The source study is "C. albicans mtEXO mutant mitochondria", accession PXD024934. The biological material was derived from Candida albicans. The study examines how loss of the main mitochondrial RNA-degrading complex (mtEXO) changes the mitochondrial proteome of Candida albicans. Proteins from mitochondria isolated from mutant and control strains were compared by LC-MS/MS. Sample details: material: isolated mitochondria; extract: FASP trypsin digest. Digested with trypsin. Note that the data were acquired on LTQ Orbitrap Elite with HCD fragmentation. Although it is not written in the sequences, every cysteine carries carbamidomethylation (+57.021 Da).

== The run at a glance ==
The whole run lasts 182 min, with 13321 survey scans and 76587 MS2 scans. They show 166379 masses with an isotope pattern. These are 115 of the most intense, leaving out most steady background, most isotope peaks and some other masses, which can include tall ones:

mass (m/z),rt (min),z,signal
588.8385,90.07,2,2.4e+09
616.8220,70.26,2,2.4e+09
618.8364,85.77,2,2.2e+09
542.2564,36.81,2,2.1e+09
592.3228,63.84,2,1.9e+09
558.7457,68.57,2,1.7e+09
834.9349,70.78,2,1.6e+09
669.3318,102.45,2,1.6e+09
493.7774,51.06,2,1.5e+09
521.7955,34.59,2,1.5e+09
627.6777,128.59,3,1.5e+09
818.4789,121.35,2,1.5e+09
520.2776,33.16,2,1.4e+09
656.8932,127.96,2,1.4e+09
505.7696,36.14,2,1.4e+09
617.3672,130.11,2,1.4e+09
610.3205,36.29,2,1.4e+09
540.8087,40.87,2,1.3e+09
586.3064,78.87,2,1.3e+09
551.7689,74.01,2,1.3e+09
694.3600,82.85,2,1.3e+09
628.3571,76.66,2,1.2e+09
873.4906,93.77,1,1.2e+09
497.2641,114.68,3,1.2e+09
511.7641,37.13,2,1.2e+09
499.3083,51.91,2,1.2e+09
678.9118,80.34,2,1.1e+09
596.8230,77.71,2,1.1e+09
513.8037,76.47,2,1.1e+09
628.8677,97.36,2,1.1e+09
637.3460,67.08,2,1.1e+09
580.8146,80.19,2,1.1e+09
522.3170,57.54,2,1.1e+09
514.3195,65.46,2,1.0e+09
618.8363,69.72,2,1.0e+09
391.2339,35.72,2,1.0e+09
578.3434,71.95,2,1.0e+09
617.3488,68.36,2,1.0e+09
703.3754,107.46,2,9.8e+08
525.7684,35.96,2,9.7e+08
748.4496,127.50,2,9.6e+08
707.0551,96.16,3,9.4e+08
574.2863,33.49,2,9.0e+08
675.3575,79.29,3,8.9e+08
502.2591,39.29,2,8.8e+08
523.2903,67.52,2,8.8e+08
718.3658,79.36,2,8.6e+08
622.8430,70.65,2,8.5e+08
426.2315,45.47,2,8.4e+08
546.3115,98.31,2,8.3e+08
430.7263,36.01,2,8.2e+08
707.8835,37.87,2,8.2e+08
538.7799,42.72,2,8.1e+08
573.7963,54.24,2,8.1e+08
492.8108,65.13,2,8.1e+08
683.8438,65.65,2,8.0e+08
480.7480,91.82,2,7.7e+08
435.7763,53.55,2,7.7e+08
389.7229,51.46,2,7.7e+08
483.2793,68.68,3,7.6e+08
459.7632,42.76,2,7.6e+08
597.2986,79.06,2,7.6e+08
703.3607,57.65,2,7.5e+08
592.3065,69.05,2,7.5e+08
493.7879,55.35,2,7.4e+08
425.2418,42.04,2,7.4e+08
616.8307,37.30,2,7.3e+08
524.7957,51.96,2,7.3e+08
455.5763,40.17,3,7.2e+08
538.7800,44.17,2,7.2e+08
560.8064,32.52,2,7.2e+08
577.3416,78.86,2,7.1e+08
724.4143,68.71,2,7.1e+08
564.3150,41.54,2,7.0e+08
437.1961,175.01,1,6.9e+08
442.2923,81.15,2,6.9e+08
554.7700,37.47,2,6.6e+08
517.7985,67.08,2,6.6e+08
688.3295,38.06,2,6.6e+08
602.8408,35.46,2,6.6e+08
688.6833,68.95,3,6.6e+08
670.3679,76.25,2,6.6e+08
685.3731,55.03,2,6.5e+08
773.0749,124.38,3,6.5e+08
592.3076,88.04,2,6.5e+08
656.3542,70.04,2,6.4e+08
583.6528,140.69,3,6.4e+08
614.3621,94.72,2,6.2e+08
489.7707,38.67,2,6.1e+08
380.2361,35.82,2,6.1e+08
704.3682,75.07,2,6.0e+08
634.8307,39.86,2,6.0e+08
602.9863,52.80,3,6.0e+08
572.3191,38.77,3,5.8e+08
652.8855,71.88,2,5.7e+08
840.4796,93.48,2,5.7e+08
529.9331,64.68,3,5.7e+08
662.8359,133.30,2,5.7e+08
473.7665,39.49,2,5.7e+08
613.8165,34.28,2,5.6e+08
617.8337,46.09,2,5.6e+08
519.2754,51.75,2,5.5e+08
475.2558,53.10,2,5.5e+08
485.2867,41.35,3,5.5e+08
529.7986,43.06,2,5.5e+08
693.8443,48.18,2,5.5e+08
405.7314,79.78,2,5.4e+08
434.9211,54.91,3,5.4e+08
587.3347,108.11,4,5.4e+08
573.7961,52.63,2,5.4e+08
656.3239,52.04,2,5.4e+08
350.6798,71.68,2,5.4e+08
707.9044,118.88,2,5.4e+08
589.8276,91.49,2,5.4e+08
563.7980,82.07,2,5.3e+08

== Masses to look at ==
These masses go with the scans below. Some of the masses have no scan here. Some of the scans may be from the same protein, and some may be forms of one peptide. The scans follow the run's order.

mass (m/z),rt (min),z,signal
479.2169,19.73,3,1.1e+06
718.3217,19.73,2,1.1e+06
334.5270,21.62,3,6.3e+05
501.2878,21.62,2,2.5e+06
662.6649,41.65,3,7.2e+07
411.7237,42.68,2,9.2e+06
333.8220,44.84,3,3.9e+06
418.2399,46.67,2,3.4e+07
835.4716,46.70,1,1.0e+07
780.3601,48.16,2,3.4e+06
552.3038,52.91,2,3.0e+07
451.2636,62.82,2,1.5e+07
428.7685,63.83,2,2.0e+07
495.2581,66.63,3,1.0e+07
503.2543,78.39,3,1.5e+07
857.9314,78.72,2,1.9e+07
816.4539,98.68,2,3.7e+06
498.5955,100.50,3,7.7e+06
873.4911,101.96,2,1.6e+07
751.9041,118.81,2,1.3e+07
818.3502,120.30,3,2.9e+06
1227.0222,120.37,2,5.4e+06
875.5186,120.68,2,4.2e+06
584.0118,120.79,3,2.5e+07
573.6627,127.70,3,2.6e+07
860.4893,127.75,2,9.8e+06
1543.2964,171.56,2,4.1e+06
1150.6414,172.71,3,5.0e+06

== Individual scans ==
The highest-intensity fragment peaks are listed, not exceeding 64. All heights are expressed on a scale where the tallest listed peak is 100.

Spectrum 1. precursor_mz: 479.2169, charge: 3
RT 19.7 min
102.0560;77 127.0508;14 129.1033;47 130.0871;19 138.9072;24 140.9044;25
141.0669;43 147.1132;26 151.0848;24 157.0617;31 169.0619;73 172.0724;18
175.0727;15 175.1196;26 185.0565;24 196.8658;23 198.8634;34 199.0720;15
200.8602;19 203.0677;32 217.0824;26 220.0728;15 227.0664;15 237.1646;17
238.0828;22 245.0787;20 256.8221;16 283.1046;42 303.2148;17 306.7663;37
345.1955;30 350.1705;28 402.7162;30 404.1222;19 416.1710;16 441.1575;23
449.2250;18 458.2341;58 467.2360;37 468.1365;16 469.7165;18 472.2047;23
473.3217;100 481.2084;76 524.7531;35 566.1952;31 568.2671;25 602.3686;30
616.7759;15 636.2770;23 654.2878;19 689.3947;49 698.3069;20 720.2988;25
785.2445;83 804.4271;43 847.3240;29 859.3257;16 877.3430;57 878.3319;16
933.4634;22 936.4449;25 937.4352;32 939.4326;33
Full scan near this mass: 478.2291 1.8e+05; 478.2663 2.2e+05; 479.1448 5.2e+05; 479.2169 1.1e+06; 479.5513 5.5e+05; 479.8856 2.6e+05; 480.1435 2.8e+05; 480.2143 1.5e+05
Explained peaks: 102.06 a1, 129.10 y1-H2O, 130.09 y1-NH3, 147.11 y1, 169.06 b2-H2O, 237.16 y4 2+, 283.10 b3-H2O, 303.21 y2, 345.20 y6 2+, 402.72 y7 2+, 458.23 y8-H2O 2+, 467.24 y8 2+, 473.32 y4, 524.75 y9 2+, 568.27 y10 2+, 602.37 y5, 616.78 y11-NH3 2+, 689.39 y6, 804.43 y7, 933.46 y8
Likeliest peptide: EGNSDEDSEGLRK
Assignment confidence: confident, 99%

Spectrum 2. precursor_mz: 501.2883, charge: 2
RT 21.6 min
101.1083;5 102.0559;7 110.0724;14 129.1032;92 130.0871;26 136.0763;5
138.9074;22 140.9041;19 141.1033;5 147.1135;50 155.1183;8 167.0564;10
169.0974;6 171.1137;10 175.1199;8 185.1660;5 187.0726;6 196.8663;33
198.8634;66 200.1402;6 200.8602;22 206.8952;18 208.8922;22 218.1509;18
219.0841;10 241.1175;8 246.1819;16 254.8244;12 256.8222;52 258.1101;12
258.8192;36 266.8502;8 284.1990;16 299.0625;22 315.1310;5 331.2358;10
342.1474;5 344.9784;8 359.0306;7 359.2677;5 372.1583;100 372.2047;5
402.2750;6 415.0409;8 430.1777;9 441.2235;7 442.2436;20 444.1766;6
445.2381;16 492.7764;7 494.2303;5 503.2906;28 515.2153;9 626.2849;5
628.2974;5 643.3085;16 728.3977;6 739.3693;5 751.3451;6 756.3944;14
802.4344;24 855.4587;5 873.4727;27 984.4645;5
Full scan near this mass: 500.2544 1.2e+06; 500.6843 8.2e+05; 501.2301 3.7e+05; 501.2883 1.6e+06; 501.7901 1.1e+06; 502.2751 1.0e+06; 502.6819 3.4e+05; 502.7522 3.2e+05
Explained peaks: 101.11 a1, 102.06 imm E, 129.10 y1-H2O, 130.09 y1-NH3, 147.11 y1, 200.14 b2, 246.18 y2, 258.11 int AGE, 315.13 int GEQ, 359.27 y3, 444.18 int GEQE, 492.78 prec-NH3 2+, 626.28 b6-NH3, 643.31 b6, 728.40 a7, 739.37 b7-NH3, 756.39 b7, 802.43 y7, 855.46 b8, 873.47 y8
Likeliest peptide: KAGEQEIVK
Assignment confidence: confident, 99%

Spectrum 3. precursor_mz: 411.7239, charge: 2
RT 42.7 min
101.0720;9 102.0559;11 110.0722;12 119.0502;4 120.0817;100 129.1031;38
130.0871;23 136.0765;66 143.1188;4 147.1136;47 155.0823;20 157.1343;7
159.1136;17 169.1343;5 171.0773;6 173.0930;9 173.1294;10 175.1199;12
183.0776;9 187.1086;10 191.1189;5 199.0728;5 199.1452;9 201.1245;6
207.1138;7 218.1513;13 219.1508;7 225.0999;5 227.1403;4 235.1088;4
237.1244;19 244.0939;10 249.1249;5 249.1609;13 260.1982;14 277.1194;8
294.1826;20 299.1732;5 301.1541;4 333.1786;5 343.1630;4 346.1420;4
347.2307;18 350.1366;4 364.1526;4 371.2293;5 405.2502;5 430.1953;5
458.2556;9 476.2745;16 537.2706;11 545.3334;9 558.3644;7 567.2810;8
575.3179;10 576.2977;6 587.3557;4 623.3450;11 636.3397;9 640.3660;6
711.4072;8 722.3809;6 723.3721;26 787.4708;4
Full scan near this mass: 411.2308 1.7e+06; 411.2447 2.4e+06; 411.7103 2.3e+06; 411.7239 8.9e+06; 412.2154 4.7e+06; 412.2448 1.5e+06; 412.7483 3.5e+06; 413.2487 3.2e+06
Explained peaks: 102.06 imm E, 120.08 imm F, 129.10 y1-H2O, 130.09 y1-NH3, 147.11 y1, 159.11 a2, 187.11 b2, 294.18 y2, 301.15 int SVN, 343.16 int VNE, 430.20 int SVNE, 537.27 y4, 636.34 y5, 723.37 y6
Likeliest peptide: VSVNEFK
Assignment confidence: confident, 98%

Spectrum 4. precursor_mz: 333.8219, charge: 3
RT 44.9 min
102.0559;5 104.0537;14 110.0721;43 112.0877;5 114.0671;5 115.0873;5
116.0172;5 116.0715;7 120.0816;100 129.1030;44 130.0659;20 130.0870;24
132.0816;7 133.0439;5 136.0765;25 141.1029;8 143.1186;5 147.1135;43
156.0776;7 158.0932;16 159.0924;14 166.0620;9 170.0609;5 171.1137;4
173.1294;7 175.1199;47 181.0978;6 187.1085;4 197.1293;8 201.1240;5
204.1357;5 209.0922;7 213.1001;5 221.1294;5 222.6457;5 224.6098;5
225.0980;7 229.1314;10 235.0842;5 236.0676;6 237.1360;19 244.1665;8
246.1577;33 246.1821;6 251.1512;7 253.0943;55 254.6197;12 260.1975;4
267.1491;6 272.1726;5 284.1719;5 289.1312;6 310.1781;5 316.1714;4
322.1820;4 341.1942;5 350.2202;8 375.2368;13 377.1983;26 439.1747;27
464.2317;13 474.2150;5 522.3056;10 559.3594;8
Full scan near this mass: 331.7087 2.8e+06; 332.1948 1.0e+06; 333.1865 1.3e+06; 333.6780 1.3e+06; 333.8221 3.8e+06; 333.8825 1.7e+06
Explained peaks: 104.05 imm M, 110.07 imm H, 112.09 imm R-NH3, 158.09 y1-NH3, 159.09 imm W, 175.12 y1, 225.10 a2, 229.13 y2-NH3, 235.08 b2-H2O, 246.16 y2, 253.09 b2, 377.20 y3, 439.17 b3, 464.23 y4
Likeliest peptide: DHWPSMAR
Assignment confidence: confident, 99%

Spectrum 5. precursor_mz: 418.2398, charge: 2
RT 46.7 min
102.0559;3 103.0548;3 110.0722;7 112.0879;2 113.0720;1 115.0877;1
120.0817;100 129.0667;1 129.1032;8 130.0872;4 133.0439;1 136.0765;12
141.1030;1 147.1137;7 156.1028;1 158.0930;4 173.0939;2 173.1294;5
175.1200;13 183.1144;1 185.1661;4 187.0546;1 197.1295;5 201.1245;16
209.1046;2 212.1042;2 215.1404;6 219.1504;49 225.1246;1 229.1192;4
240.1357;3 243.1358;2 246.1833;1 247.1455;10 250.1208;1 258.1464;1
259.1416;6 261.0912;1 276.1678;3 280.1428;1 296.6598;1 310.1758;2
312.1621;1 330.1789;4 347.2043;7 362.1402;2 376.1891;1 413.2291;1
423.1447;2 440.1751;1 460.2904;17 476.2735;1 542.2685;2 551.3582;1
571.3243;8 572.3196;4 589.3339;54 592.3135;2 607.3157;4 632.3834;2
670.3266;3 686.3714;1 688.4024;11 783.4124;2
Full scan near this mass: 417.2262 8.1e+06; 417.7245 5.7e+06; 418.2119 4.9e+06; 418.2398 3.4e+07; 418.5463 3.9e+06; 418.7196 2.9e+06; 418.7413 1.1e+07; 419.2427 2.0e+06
Explained peaks: 102.06 imm E, 112.09 imm R-NH3, 120.08 imm F, 158.09 y1-NH3, 173.09 int AT, 175.12 y1, 201.12 int VE-CO, 215.14 int EL-CO, 219.15 a2, 225.12 int EL-H2O, 229.12 int VE, 243.14 int EL, 247.15 b2, 259.14 y2-NH3, 276.17 y2, 330.18 y3-NH3, 347.20 y3, 376.19 b3, 460.29 y4, 571.32 y5-H2O, 589.33 y5, 688.40 y6
Likeliest peptide: FVELATR
Assignment confidence: confident, 99%

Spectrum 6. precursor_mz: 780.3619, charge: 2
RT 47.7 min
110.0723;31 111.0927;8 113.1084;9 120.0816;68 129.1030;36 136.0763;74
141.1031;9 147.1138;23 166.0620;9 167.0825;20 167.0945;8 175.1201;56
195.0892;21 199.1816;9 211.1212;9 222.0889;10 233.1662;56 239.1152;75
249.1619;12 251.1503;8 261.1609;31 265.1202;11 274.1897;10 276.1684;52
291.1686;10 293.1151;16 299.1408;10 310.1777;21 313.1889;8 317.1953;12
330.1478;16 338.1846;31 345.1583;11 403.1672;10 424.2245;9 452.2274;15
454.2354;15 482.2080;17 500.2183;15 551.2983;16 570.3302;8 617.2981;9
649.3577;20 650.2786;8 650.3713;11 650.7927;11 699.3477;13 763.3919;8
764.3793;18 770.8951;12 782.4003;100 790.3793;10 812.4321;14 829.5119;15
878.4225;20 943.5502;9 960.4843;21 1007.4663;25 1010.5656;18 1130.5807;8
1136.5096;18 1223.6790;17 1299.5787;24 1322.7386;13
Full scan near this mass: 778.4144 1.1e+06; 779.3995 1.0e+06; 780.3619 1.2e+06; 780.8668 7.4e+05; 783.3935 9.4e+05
Explained peaks: 120.08 imm F, 136.08 imm Y, 175.12 y1, 233.17 a2, 261.16 b2, 424.22 b3, 649.36 y5, 764.38 y6, 878.42 y7, 1007.47 y8, 1136.51 y9, 1299.58 y10
Likeliest peptide: FLYEENDSVCKR
Assignment confidence: confident, 99%

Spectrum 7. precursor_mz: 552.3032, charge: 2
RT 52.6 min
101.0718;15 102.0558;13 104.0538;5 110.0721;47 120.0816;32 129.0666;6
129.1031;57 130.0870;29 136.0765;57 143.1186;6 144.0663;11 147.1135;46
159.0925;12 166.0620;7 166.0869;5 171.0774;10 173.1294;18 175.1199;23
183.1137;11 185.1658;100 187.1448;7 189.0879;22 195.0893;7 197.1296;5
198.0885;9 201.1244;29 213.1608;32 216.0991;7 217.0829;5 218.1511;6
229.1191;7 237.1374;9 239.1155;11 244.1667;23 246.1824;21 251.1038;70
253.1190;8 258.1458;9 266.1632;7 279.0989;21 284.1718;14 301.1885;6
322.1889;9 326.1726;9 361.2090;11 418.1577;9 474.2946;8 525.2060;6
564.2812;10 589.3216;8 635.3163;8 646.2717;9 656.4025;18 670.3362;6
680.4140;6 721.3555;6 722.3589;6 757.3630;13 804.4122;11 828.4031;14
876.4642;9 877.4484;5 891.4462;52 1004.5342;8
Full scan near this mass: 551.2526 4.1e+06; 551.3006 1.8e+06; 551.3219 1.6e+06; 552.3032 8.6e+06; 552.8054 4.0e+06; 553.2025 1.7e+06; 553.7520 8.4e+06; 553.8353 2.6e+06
Explained peaks: 101.07 imm Q, 129.10 y1-H2O, 130.09 y1-NH3, 147.11 y1, 185.17 a2, 213.16 b2, 246.18 y2, 361.21 y3, 418.16 int SSQD, 474.29 y4, 589.32 y5, 804.41 y7, 891.45 y8, 1004.53 y9
Likeliest peptide: VLSSQDLDVK
Assignment confidence: confident, 99%

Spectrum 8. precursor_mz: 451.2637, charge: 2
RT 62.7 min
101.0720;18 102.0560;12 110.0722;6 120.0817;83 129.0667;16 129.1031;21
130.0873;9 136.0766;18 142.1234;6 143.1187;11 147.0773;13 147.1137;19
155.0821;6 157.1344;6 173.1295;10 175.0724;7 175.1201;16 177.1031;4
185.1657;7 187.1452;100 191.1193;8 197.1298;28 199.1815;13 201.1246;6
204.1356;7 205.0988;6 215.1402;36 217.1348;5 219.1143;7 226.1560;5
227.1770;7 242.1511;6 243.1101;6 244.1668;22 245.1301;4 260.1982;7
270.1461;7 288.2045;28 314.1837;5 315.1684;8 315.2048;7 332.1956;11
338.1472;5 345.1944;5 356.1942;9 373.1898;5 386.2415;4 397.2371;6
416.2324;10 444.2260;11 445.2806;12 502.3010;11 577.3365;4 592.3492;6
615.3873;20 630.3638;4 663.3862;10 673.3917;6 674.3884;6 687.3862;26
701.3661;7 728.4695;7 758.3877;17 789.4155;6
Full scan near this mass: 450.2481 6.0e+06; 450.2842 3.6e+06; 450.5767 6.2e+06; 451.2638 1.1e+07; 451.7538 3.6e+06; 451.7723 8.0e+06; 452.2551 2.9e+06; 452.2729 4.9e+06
Explained peaks: 120.08 imm F, 129.10 y1-H2O, 130.09 y1-NH3, 147.11 y1, 155.08 int GP, 187.15 a2, 191.12 int FA-CO, 197.13 b2-H2O, 215.14 b2, 217.13 int PF-CO, 219.11 int FA, 226.16 y2-H2O, 244.17 y2, 245.13 int PF, 315.20 y3, 373.19 int GPFA, 386.24 y4, 630.36 y6, 687.39 y7
Likeliest peptide: TIGPFAAPK
Assignment confidence: confident, 99%

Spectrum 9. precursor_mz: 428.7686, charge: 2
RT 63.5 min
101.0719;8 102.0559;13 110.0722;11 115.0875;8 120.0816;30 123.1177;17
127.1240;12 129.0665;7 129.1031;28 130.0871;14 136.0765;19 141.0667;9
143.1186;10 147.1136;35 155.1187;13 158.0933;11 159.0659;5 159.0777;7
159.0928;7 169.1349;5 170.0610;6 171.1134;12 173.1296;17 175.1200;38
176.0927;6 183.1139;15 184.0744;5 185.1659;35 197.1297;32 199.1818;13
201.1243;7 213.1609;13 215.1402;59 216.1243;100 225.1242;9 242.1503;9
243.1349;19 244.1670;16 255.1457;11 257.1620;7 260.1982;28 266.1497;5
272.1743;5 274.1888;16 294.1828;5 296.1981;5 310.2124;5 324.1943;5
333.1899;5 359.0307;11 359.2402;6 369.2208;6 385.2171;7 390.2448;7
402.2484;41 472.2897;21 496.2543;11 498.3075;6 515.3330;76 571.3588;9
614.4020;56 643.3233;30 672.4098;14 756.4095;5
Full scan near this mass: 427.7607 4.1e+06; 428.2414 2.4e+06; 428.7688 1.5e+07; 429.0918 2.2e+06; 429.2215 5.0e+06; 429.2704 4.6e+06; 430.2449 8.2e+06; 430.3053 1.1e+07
Explained peaks: 101.07 imm Q, 102.06 a1, 158.09 y1-NH3, 175.12 y1, 215.14 a2, 225.12 b2-H2O, 243.13 b2, 257.16 y2-NH3, 274.19 y2, 324.19 b3-H2O, 385.22 y3-NH3, 402.25 y3, 498.31 y4-NH3, 515.33 y4, 614.40 y5
Likeliest peptide: ELVLQVR
Assignment confidence: confident, 99%

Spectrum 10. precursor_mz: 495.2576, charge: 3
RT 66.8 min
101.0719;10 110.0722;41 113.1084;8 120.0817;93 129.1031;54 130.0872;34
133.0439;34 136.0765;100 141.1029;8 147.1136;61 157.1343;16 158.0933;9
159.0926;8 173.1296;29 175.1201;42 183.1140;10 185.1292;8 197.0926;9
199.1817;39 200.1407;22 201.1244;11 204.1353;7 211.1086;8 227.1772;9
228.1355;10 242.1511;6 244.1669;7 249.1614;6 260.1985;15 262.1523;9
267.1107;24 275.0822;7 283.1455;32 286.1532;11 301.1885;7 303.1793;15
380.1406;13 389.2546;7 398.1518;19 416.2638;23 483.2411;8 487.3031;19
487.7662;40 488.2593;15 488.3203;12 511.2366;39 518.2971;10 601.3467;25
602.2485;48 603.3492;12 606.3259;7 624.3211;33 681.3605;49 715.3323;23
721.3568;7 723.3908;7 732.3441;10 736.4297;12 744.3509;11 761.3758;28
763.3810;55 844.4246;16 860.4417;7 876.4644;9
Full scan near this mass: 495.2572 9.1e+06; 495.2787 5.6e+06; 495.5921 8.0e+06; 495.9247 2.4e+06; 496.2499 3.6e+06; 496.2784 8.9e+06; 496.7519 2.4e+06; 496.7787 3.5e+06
Explained peaks: 101.07 imm Q, 110.07 imm H, 133.04 imm C(cam), 158.09 y1-NH3, 175.12 y1, 267.11 b2, 286.15 y2-NH3, 303.18 y2, 380.14 b3-H2O, 398.15 b3, 416.26 y3, 483.24 a4, 487.30 y4, 511.24 b4, 601.35 y5, 624.32 b5, 723.39 b6, 744.35 y6-NH3, 761.38 y6, 860.44 y7
Likeliest peptide: HEMILVCNAIQR
Assignment confidence: confident, 99%
Apparently also in the isolation window: FYYETLR, charge 2, m/z 496.25; its peaks: 389.25 y3, 518.30 y4, 681.36 y5, 844.42 y6

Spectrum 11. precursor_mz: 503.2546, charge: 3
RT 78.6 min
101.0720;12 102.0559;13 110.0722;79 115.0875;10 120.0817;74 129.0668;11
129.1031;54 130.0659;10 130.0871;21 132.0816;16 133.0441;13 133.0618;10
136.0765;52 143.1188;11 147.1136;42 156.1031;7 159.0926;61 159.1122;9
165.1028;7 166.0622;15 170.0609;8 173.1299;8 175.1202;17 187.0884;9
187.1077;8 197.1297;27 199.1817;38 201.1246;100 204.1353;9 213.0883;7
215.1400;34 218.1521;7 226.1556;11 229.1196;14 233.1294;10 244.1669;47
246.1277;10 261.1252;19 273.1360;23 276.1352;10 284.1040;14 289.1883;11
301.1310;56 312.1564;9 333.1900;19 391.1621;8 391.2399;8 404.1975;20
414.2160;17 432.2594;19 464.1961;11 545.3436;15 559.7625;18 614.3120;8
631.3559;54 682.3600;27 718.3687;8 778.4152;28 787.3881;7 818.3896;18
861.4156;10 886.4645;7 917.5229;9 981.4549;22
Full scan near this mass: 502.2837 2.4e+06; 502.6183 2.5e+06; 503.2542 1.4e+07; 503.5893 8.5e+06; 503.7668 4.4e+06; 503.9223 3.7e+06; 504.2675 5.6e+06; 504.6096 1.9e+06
Explained peaks: 102.06 imm E, 110.07 imm H, 129.10 y1-H2O, 130.09 y1-NH3, 133.04 imm C(cam), 136.08 imm Y, 147.11 y1, 159.09 imm W, 199.18 a2, 226.16 y2-H2O, 244.17 y2, 404.20 y3, 414.22 int LYH, 464.20 int YHY, 559.76 y8 2+, 818.39 y6, 981.45 y7
Likeliest peptide: LLYHYWEVCPK
Assignment confidence: fairly confident, 95%

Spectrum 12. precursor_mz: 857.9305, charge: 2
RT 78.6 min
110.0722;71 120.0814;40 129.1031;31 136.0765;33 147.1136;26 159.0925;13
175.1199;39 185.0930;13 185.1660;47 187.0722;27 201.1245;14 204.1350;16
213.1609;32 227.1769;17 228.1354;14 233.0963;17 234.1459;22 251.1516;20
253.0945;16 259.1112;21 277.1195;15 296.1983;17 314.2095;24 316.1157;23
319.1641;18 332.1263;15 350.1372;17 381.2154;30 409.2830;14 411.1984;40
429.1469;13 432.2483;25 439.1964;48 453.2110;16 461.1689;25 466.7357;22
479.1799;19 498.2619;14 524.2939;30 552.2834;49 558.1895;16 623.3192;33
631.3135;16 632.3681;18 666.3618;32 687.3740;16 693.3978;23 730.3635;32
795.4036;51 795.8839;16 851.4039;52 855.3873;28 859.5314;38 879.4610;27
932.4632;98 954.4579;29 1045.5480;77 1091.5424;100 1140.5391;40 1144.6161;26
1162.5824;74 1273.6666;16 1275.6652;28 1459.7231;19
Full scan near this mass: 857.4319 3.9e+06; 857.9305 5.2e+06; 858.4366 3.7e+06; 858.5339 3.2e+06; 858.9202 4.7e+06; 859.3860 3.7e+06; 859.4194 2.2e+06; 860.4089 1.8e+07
Explained peaks: 110.07 imm H, 136.08 imm Y, 175.12 y1, 316.12 int ADE, 411.20 a4, 439.20 b4, 453.21 int SDHL, 552.28 b5, 623.32 b6, 693.40 y5, 879.46 y7, 1091.54 y9, 1162.58 y10, 1275.67 y11
Likeliest peptide: VSDHLAPDADELIYR selected as M+1
Assignment confidence: fairly confident, 90%

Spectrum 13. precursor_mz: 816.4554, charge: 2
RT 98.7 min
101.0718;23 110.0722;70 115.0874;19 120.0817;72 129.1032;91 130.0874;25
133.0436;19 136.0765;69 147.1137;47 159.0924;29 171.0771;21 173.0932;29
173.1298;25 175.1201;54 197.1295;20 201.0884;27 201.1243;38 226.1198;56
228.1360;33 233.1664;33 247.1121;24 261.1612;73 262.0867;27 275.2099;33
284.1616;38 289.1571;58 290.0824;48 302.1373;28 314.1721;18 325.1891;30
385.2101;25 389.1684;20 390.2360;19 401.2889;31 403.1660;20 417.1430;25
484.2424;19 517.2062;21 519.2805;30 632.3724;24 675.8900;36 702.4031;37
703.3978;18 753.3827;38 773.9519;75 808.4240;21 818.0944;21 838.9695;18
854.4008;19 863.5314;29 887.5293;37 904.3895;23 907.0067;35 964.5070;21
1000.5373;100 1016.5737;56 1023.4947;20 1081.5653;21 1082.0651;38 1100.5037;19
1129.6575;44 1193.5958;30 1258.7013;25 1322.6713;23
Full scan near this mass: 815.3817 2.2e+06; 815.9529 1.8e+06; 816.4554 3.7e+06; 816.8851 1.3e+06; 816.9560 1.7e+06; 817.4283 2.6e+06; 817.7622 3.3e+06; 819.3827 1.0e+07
Explained peaks: 129.10 y1-H2O, 130.09 y1-NH3, 147.11 y1, 173.13 a2, 201.12 b2, 275.21 y2, 284.16 b3-H2O, 302.14 int TAE, 314.17 int AEI, 385.21 int IEAA, 389.17 int STAE, 390.24 y3, 484.24 b5-H2O, 519.28 y4, 632.37 y5, 887.53 y8, 1016.57 y9, 1129.66 y10, 1258.70 y11
Likeliest peptide: LSTAEIEAALIEDKK selected as M+1
Assignment confidence: confident, 99%

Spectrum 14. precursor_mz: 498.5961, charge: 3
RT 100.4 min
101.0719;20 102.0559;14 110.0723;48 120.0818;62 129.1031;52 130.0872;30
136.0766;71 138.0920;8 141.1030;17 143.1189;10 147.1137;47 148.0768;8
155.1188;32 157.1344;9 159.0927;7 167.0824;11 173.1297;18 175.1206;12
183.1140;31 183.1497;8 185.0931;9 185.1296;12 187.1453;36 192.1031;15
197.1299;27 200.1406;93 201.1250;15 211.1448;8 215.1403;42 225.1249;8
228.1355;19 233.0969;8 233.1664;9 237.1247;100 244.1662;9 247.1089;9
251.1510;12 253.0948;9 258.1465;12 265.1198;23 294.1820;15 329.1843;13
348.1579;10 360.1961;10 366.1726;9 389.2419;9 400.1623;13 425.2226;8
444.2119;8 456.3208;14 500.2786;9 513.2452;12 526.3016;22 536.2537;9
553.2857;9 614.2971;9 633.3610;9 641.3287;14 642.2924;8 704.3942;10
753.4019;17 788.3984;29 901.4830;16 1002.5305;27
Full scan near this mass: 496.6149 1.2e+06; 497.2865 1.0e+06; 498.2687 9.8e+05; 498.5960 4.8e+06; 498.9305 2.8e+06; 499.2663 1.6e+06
Explained peaks: 102.06 imm E, 110.07 imm H, 120.08 imm F, 129.10 y1-H2O, 130.09 y1-NH3, 136.08 imm Y, 147.11 y1, 200.14 a2, 228.14 b2, 258.15 y2-H2O, 329.18 b3, 389.24 y3, 400.16 int FDH, 513.25 int LFDH, 526.30 y4, 641.33 y5, 788.40 y6, 901.48 y7, 1002.53 y8
Likeliest peptide: NLTYTLFDHLEK
Assignment confidence: confident, 99%

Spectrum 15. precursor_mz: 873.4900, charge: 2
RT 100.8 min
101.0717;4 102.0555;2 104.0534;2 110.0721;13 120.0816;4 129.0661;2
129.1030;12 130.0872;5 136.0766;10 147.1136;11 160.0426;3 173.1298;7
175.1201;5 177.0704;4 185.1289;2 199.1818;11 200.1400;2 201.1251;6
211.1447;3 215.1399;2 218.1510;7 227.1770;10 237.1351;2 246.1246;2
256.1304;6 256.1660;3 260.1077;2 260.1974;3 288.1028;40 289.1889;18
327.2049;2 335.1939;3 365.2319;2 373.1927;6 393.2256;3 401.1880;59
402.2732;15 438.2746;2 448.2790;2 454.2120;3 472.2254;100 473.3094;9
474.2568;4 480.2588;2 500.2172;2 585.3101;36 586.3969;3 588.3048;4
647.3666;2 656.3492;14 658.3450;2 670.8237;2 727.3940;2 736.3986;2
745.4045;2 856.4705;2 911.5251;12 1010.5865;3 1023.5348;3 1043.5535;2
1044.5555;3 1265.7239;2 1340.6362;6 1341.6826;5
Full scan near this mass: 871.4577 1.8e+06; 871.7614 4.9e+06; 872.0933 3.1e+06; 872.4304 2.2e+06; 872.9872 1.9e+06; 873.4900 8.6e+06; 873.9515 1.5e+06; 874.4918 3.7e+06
Explained peaks: 110.07 imm H, 129.10 a2, 130.09 y1-NH3, 136.08 imm Y, 147.11 y1, 256.17 b3, 335.19 y3, 365.23 a4, 393.23 b4, 448.28 y4, 480.26 b5, 736.40 y15-H2O 2+, 745.40 y15 2+, 1265.72 y13
Likeliest peptide: GVVHSTAGYLLGAALSTK selected as M+1
Assignment confidence: tentative, 50%

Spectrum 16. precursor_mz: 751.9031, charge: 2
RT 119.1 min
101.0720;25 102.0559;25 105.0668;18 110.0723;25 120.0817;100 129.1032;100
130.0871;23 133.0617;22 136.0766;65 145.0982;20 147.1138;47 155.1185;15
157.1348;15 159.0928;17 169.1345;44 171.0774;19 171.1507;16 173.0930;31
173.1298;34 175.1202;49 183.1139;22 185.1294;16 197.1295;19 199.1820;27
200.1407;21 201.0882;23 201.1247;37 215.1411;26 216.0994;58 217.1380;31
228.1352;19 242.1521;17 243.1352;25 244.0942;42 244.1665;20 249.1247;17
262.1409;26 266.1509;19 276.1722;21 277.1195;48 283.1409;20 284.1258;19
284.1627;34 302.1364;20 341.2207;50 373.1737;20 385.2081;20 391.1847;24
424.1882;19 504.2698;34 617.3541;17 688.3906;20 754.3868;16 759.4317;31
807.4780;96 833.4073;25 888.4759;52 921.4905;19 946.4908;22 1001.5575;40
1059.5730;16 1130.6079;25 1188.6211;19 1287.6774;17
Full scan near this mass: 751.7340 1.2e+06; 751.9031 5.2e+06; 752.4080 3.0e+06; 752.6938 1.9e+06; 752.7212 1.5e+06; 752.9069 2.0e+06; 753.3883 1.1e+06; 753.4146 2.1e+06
Explained peaks: 102.06 imm E, 129.10 y1-H2O, 130.09 y1-NH3, 147.11 y1, 173.13 a2, 183.11 b2-H2O, 201.12 b2, 262.14 y2, 284.13 int TAE-H2O, 284.16 b3-H2O, 302.14 int TAE, 373.17 y3-H2O, 385.21 int IEAA, 391.18 y3, 504.27 y4, 617.35 y5, 688.39 y6, 759.43 y7, 888.48 y8, 1001.56 y9, 1130.61 y10
Likeliest peptide: LSTAEIEAALIEDK
Assignment confidence: confident, 99%

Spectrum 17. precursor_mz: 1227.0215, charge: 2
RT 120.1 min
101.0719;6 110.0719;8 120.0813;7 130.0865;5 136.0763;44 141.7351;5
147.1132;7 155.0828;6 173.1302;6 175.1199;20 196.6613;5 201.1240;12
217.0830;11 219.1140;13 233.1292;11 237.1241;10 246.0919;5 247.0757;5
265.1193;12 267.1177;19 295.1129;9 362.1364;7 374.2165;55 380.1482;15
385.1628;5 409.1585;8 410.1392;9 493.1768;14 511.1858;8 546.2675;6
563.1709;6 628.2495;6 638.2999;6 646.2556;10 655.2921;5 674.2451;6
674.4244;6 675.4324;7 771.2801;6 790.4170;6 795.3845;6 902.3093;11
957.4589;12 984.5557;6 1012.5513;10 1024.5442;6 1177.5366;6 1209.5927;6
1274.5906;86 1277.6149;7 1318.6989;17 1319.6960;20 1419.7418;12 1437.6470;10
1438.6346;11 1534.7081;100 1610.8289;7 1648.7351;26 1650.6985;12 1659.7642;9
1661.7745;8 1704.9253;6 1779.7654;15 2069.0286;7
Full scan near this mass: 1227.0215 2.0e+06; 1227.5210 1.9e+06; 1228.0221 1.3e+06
Explained peaks: 120.08 imm F, 136.08 imm Y, 155.08 int PG, 175.12 y1, 217.08 int DT, 237.12 int TY-CO, 246.09 int MN, 247.08 int MD, 265.12 int TY, 267.12 a2, 295.11 b2, 362.14 int DTY-H2O, 374.22 y4, 380.15 int DTY, 409.16 int YMN, 410.14 b3, 493.18 b4-H2O, 511.19 b4, 546.27 y6, 646.26 a5, 674.25 b5, 902.31 b7-NH3, 957.46 y9, 1177.54 y11, 1274.59 y12, 1437.65 y13, 1534.71 y14, 1648.74 y15, 1779.77 y16
Likeliest peptide: YMDTYMNPYPGYYFTGDGAAR
Assignment confidence: confident, 99%

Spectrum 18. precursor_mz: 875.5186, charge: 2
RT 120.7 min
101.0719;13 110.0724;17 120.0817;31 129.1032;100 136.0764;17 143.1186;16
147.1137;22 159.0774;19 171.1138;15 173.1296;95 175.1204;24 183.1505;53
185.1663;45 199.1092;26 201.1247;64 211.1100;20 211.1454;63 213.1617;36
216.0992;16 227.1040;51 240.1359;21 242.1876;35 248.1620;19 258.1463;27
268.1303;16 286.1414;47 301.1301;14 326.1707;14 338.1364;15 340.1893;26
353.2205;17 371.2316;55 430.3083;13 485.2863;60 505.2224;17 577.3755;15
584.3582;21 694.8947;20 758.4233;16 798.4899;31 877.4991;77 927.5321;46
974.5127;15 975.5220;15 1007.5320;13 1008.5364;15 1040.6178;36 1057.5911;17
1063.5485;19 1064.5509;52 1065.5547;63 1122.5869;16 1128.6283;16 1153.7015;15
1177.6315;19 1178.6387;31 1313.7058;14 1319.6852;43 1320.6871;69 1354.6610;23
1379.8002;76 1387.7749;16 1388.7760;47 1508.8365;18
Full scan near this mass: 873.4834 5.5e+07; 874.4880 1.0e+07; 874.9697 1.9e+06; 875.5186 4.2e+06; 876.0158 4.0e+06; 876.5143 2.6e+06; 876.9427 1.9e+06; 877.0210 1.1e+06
Explained peaks: 175.12 y1, 242.19 b2, 340.19 int PEL, 353.22 b3-H2O, 371.23 b3, 485.29 y4, 584.36 y5, 798.49 y7, 927.53 y8, 1040.62 y9, 1153.70 y10, 1379.80 y12, 1508.84 y13
Likeliest peptide: LKEPELLETLVPNVR
Assignment confidence: fairly confident, 90%

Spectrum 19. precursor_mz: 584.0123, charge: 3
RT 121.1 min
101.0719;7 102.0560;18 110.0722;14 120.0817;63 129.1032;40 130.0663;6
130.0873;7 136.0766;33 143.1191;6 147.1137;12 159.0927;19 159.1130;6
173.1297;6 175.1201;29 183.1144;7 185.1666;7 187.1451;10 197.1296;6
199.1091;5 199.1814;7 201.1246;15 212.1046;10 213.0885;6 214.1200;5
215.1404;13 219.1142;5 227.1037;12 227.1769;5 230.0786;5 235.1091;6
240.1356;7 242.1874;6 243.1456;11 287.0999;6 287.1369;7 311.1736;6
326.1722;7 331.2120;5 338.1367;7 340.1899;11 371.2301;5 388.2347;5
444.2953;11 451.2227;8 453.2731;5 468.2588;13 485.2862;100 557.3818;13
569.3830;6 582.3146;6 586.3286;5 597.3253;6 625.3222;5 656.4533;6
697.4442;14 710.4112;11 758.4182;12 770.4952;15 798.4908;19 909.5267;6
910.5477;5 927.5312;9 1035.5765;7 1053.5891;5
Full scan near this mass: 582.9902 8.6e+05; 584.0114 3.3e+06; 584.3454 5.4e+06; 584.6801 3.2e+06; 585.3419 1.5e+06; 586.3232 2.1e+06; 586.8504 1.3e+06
The same neutral mass as scan 18, in a different charge state and at about the same time. Shared peaks include that scan's b2, b3, y1, y4, y7 and y8.
Explained peaks: 102.06 imm E, 175.12 y1, 242.19 b2, 243.15 y4 2+, 311.17 int VPN, 340.19 int PEL, 371.23 b3, 388.23 y3, 453.27 int PELL, 468.26 y4-NH3, 485.29 y4, 582.31 int PELLE, 597.33 b5, 697.44 y6, 710.41 b6, 798.49 y7, 909.53 y8-H2O, 927.53 y8, 1035.58 b9-H2O, 1053.59 b9
Likeliest peptide: LKEPELLETLVPNVR
Assignment confidence: confident, 99%

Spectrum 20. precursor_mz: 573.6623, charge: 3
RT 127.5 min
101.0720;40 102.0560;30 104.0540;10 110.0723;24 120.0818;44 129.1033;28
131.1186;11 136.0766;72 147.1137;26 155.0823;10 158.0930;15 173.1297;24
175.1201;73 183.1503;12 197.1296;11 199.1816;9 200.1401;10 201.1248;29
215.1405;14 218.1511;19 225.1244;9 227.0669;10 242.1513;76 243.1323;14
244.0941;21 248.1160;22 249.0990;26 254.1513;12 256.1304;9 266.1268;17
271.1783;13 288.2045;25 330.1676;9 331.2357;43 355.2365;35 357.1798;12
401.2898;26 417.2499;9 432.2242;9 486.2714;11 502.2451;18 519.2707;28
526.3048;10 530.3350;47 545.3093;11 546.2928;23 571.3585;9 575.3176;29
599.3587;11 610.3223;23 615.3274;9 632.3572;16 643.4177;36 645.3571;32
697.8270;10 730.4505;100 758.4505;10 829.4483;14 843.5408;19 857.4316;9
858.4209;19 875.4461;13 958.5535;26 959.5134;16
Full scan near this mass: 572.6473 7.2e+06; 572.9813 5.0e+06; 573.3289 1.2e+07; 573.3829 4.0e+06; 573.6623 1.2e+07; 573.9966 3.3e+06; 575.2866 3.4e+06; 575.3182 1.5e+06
Explained peaks: 101.07 a1, 102.06 imm E, 110.07 imm H, 155.08 int PG, 158.09 y1-NH3, 173.13 int LS-CO, 175.12 y1, 201.12 int LS, 242.15 int LQ, 244.09 int QD, 248.12 b2-H2O, 249.10 b2-NH3, 254.15 int PGV, 266.13 b2, 271.18 y2-NH3, 288.20 y2, 330.17 int SLE, 357.18 int LQD, 401.29 y3, 502.25 b5-NH3, 519.27 b5, 530.34 y4, 610.32 int PGVLQD, 615.33 b6-NH3, 632.36 b6, 643.42 y5, 730.45 y6, 843.54 y7, 857.43 b8-H2O, 858.42 b8-NH3, 875.45 b8
Likeliest peptide: QHPGVLQDLSLEILR selected as M+1
Assignment confidence: confident, 99%

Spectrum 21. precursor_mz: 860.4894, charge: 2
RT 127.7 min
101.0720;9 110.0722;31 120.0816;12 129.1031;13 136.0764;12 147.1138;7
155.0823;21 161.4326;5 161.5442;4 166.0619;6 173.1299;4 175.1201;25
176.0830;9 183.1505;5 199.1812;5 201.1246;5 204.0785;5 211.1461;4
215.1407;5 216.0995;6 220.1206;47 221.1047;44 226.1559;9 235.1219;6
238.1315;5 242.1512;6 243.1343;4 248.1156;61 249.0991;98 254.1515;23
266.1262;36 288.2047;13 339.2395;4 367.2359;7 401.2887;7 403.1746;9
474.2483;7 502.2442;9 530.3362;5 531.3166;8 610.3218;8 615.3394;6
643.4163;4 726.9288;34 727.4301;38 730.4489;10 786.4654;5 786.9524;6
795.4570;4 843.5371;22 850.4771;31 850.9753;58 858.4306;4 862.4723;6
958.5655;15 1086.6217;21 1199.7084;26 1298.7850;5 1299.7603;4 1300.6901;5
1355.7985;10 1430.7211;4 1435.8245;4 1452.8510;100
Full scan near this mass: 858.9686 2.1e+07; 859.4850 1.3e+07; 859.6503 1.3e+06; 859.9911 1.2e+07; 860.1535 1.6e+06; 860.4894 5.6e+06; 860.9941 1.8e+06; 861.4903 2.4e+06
Explained peaks: 101.07 a1, 110.07 imm H, 155.08 int PG, 173.13 int LS-CO, 175.12 y1, 201.12 int LS, 215.14 int LE-CO, 235.12 int HP, 238.13 a2, 242.15 int LQ, 243.13 int LE, 248.12 b2-H2O, 249.10 b2-NH3, 254.15 int PGV, 266.13 b2, 288.20 y2, 367.24 int PGVL, 401.29 y3, 403.17 b4-NH3, 502.24 b5-NH3, 530.34 y4, 610.32 int PGVLQD, 643.42 y5, 726.93 y13 2+, 727.43 y13 2+ 13C, 730.45 y6, 786.95 y14-NH3 2+, 795.46 y14 2+, 843.54 y7, 850.48 prec-H2O 2+, 850.98 prec-NH3 2+, 958.57 y8, 1086.62 y9, 1199.71 y10, 1298.79 y11, 1355.80 y12, 1435.82 y13-NH3, 1452.85 y13
Likeliest peptide: QHPGVLQDLSLEILR selected as M+2
Assignment confidence: confident, 99%

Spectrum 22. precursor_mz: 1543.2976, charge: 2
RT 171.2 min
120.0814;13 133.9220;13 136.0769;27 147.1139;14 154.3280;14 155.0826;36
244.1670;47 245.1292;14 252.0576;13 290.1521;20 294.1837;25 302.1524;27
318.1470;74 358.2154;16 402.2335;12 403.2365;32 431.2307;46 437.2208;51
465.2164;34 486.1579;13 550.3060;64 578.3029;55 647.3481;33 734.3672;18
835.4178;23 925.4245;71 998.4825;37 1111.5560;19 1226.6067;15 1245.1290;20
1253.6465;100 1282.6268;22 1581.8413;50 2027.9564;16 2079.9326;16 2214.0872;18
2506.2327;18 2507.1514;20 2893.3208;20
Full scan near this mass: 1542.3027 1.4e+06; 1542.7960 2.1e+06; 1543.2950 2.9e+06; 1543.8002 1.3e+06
Explained peaks: 120.08 imm F, 136.08 imm Y, 147.11 y1, 155.08 int PG, 244.17 y2, 245.13 b2, 294.18 int PPV, 302.15 b3, 318.15 int PGY, 358.22 int PLF, 402.23 y4, 431.23 int PGYL, 437.22 a4, 465.22 b4, 550.31 a5, 578.30 b5, 647.35 y7, 734.37 y8, 835.42 y9, 998.48 y10, 1111.56 y11, 1245.13 y24-NH3 2+, 1253.65 y24 2+, 1581.84 y15, 2506.23 y24
Likeliest peptide: FPGYLPPVSVNSEDPLFLLYTSGSTGTPK selected as M+2
Assignment confidence: fairly confident, 90%

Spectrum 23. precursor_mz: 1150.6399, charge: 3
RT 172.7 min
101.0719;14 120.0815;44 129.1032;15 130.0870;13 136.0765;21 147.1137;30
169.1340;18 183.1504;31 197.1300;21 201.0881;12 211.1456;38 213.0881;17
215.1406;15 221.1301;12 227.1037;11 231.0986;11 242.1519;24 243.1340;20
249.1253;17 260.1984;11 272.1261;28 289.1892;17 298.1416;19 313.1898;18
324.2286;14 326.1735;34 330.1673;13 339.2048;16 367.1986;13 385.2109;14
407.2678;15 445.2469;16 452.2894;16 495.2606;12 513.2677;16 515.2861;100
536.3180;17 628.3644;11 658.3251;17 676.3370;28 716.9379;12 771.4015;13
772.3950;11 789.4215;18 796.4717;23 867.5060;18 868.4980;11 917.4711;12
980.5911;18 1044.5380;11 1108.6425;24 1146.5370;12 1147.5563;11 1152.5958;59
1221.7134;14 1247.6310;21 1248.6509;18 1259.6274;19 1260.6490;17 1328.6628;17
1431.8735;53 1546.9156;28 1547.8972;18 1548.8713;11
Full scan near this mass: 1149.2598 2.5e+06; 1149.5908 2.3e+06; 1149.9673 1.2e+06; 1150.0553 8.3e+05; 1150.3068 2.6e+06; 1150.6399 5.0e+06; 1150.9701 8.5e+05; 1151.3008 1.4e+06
Explained peaks: 101.07 imm Q, 120.08 imm F, 129.10 y1-H2O, 130.09 y1-NH3, 136.08 imm Y, 147.11 y1, 183.15 int PL-CO, 197.13 int TL-H2O, 201.09 b2, 211.15 int PL, 213.09 int DP, 215.14 int TL, 231.10 int ET, 242.15 int LQ, 243.13 int IE, 260.20 y2, 272.13 b3, 313.19 int ALQ, 324.23 int PLI, 326.17 int LDP, 330.17 int TLD, 367.20 b4-H2O, 385.21 b4, 407.27 y3, 452.29 int PLIQ, 495.26 b5-H2O, 513.27 b5, 536.32 y4, 658.33 b6-H2O, 676.34 b6, 771.40 b7-H2O, 772.40 b7-NH3, 789.42 b7, 796.47 y6, 867.51 y7, 917.47 b8, 980.59 y8, 1108.64 y9, 1146.54 b10, 1221.71 y10, 1259.63 b11, 1328.66 b12-H2O, 1431.87 y12, 1546.92 y13
Likeliest peptide: EAALQYIQDNISVIETLDPLIQLAFIEFIK selected as M+2
Assignment confidence: confident, 99%

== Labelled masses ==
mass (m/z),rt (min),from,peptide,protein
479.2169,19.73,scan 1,EGNSDEDSEGLRK,ACS2
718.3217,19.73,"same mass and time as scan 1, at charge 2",EGNSDEDSEGLRK,ACS2
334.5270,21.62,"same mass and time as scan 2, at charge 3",KAGEQEIVK,ACS2
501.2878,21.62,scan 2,KAGEQEIVK,ACS2
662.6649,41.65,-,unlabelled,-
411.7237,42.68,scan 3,VSVNEFK,SEC26
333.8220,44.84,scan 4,DHWPSMAR,ACS2
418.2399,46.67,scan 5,FVELATR,SEC26
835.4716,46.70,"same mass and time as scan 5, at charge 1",FVELATR,SEC26
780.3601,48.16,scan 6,FLYEENDSVCKR,SEC26
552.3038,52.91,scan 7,VLSSQDLDVK,SEC26
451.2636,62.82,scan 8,TIGPFAAPK,ACS2
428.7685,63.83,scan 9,ELVLQVR,ACS2
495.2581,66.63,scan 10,HEMILVCNAIQR,SEC26
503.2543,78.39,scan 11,LLYHYWEVCPK,SEC26
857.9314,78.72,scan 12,VSDHLAPDADELIYR selected as M+1,SEC26
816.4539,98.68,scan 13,LSTAEIEAALIEDKK selected as M+1,ACS2
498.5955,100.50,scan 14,NLTYTLFDHLEK,"Bifunctional fructose-2,6-bisphosphate 2-phosphatase/6-phosphofructo-2-kinase (A0A1D8PCP7)"
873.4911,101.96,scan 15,GVVHSTAGYLLGAALSTK selected as M+1 (uncertain),"ACS2, if the peptide is right"
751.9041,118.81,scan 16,LSTAEIEAALIEDK,ACS2
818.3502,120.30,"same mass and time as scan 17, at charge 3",YMDTYMNPYPGYYFTGDGAAR,ACS2
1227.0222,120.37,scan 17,YMDTYMNPYPGYYFTGDGAAR,ACS2
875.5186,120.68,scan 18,LKEPELLETLVPNVR,SEC26
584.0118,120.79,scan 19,LKEPELLETLVPNVR,SEC26
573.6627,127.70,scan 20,QHPGVLQDLSLEILR selected as M+1,SEC26
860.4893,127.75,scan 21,QHPGVLQDLSLEILR selected as M+2,SEC26
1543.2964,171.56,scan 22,FPGYLPPVSVNSEDPLFLLYTSGSTGTPK selected as M+2,ACS2
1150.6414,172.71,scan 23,EAALQYIQDNISVIETLDPLIQLAFIEFIK selected as M+2,SEC26

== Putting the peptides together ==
- Scans 1, 2, 4, 8, 9, 13, 16, 17 and 22: 9 peptides of Acetyl-coenzyme A synthetase 2 (ACS2, Q8NJN3). These scans cover residues 259-287, 381-389, 485-492, 501-521, 544-558, 584-603 and 605-613 of its 671 residues. Scan 15 may belong here too.
- Scans 3, 5, 6, 7, 10, 11, 12, 18, 19, 20, 21 and 23: 10 peptides of Coatomer subunit beta (SEC26, Q5A6M6). These scans cover residues 18-24, 74-84, 93-104, 124-138, 162-188, 200-229, 282-288 and 308-332 of its 952 residues.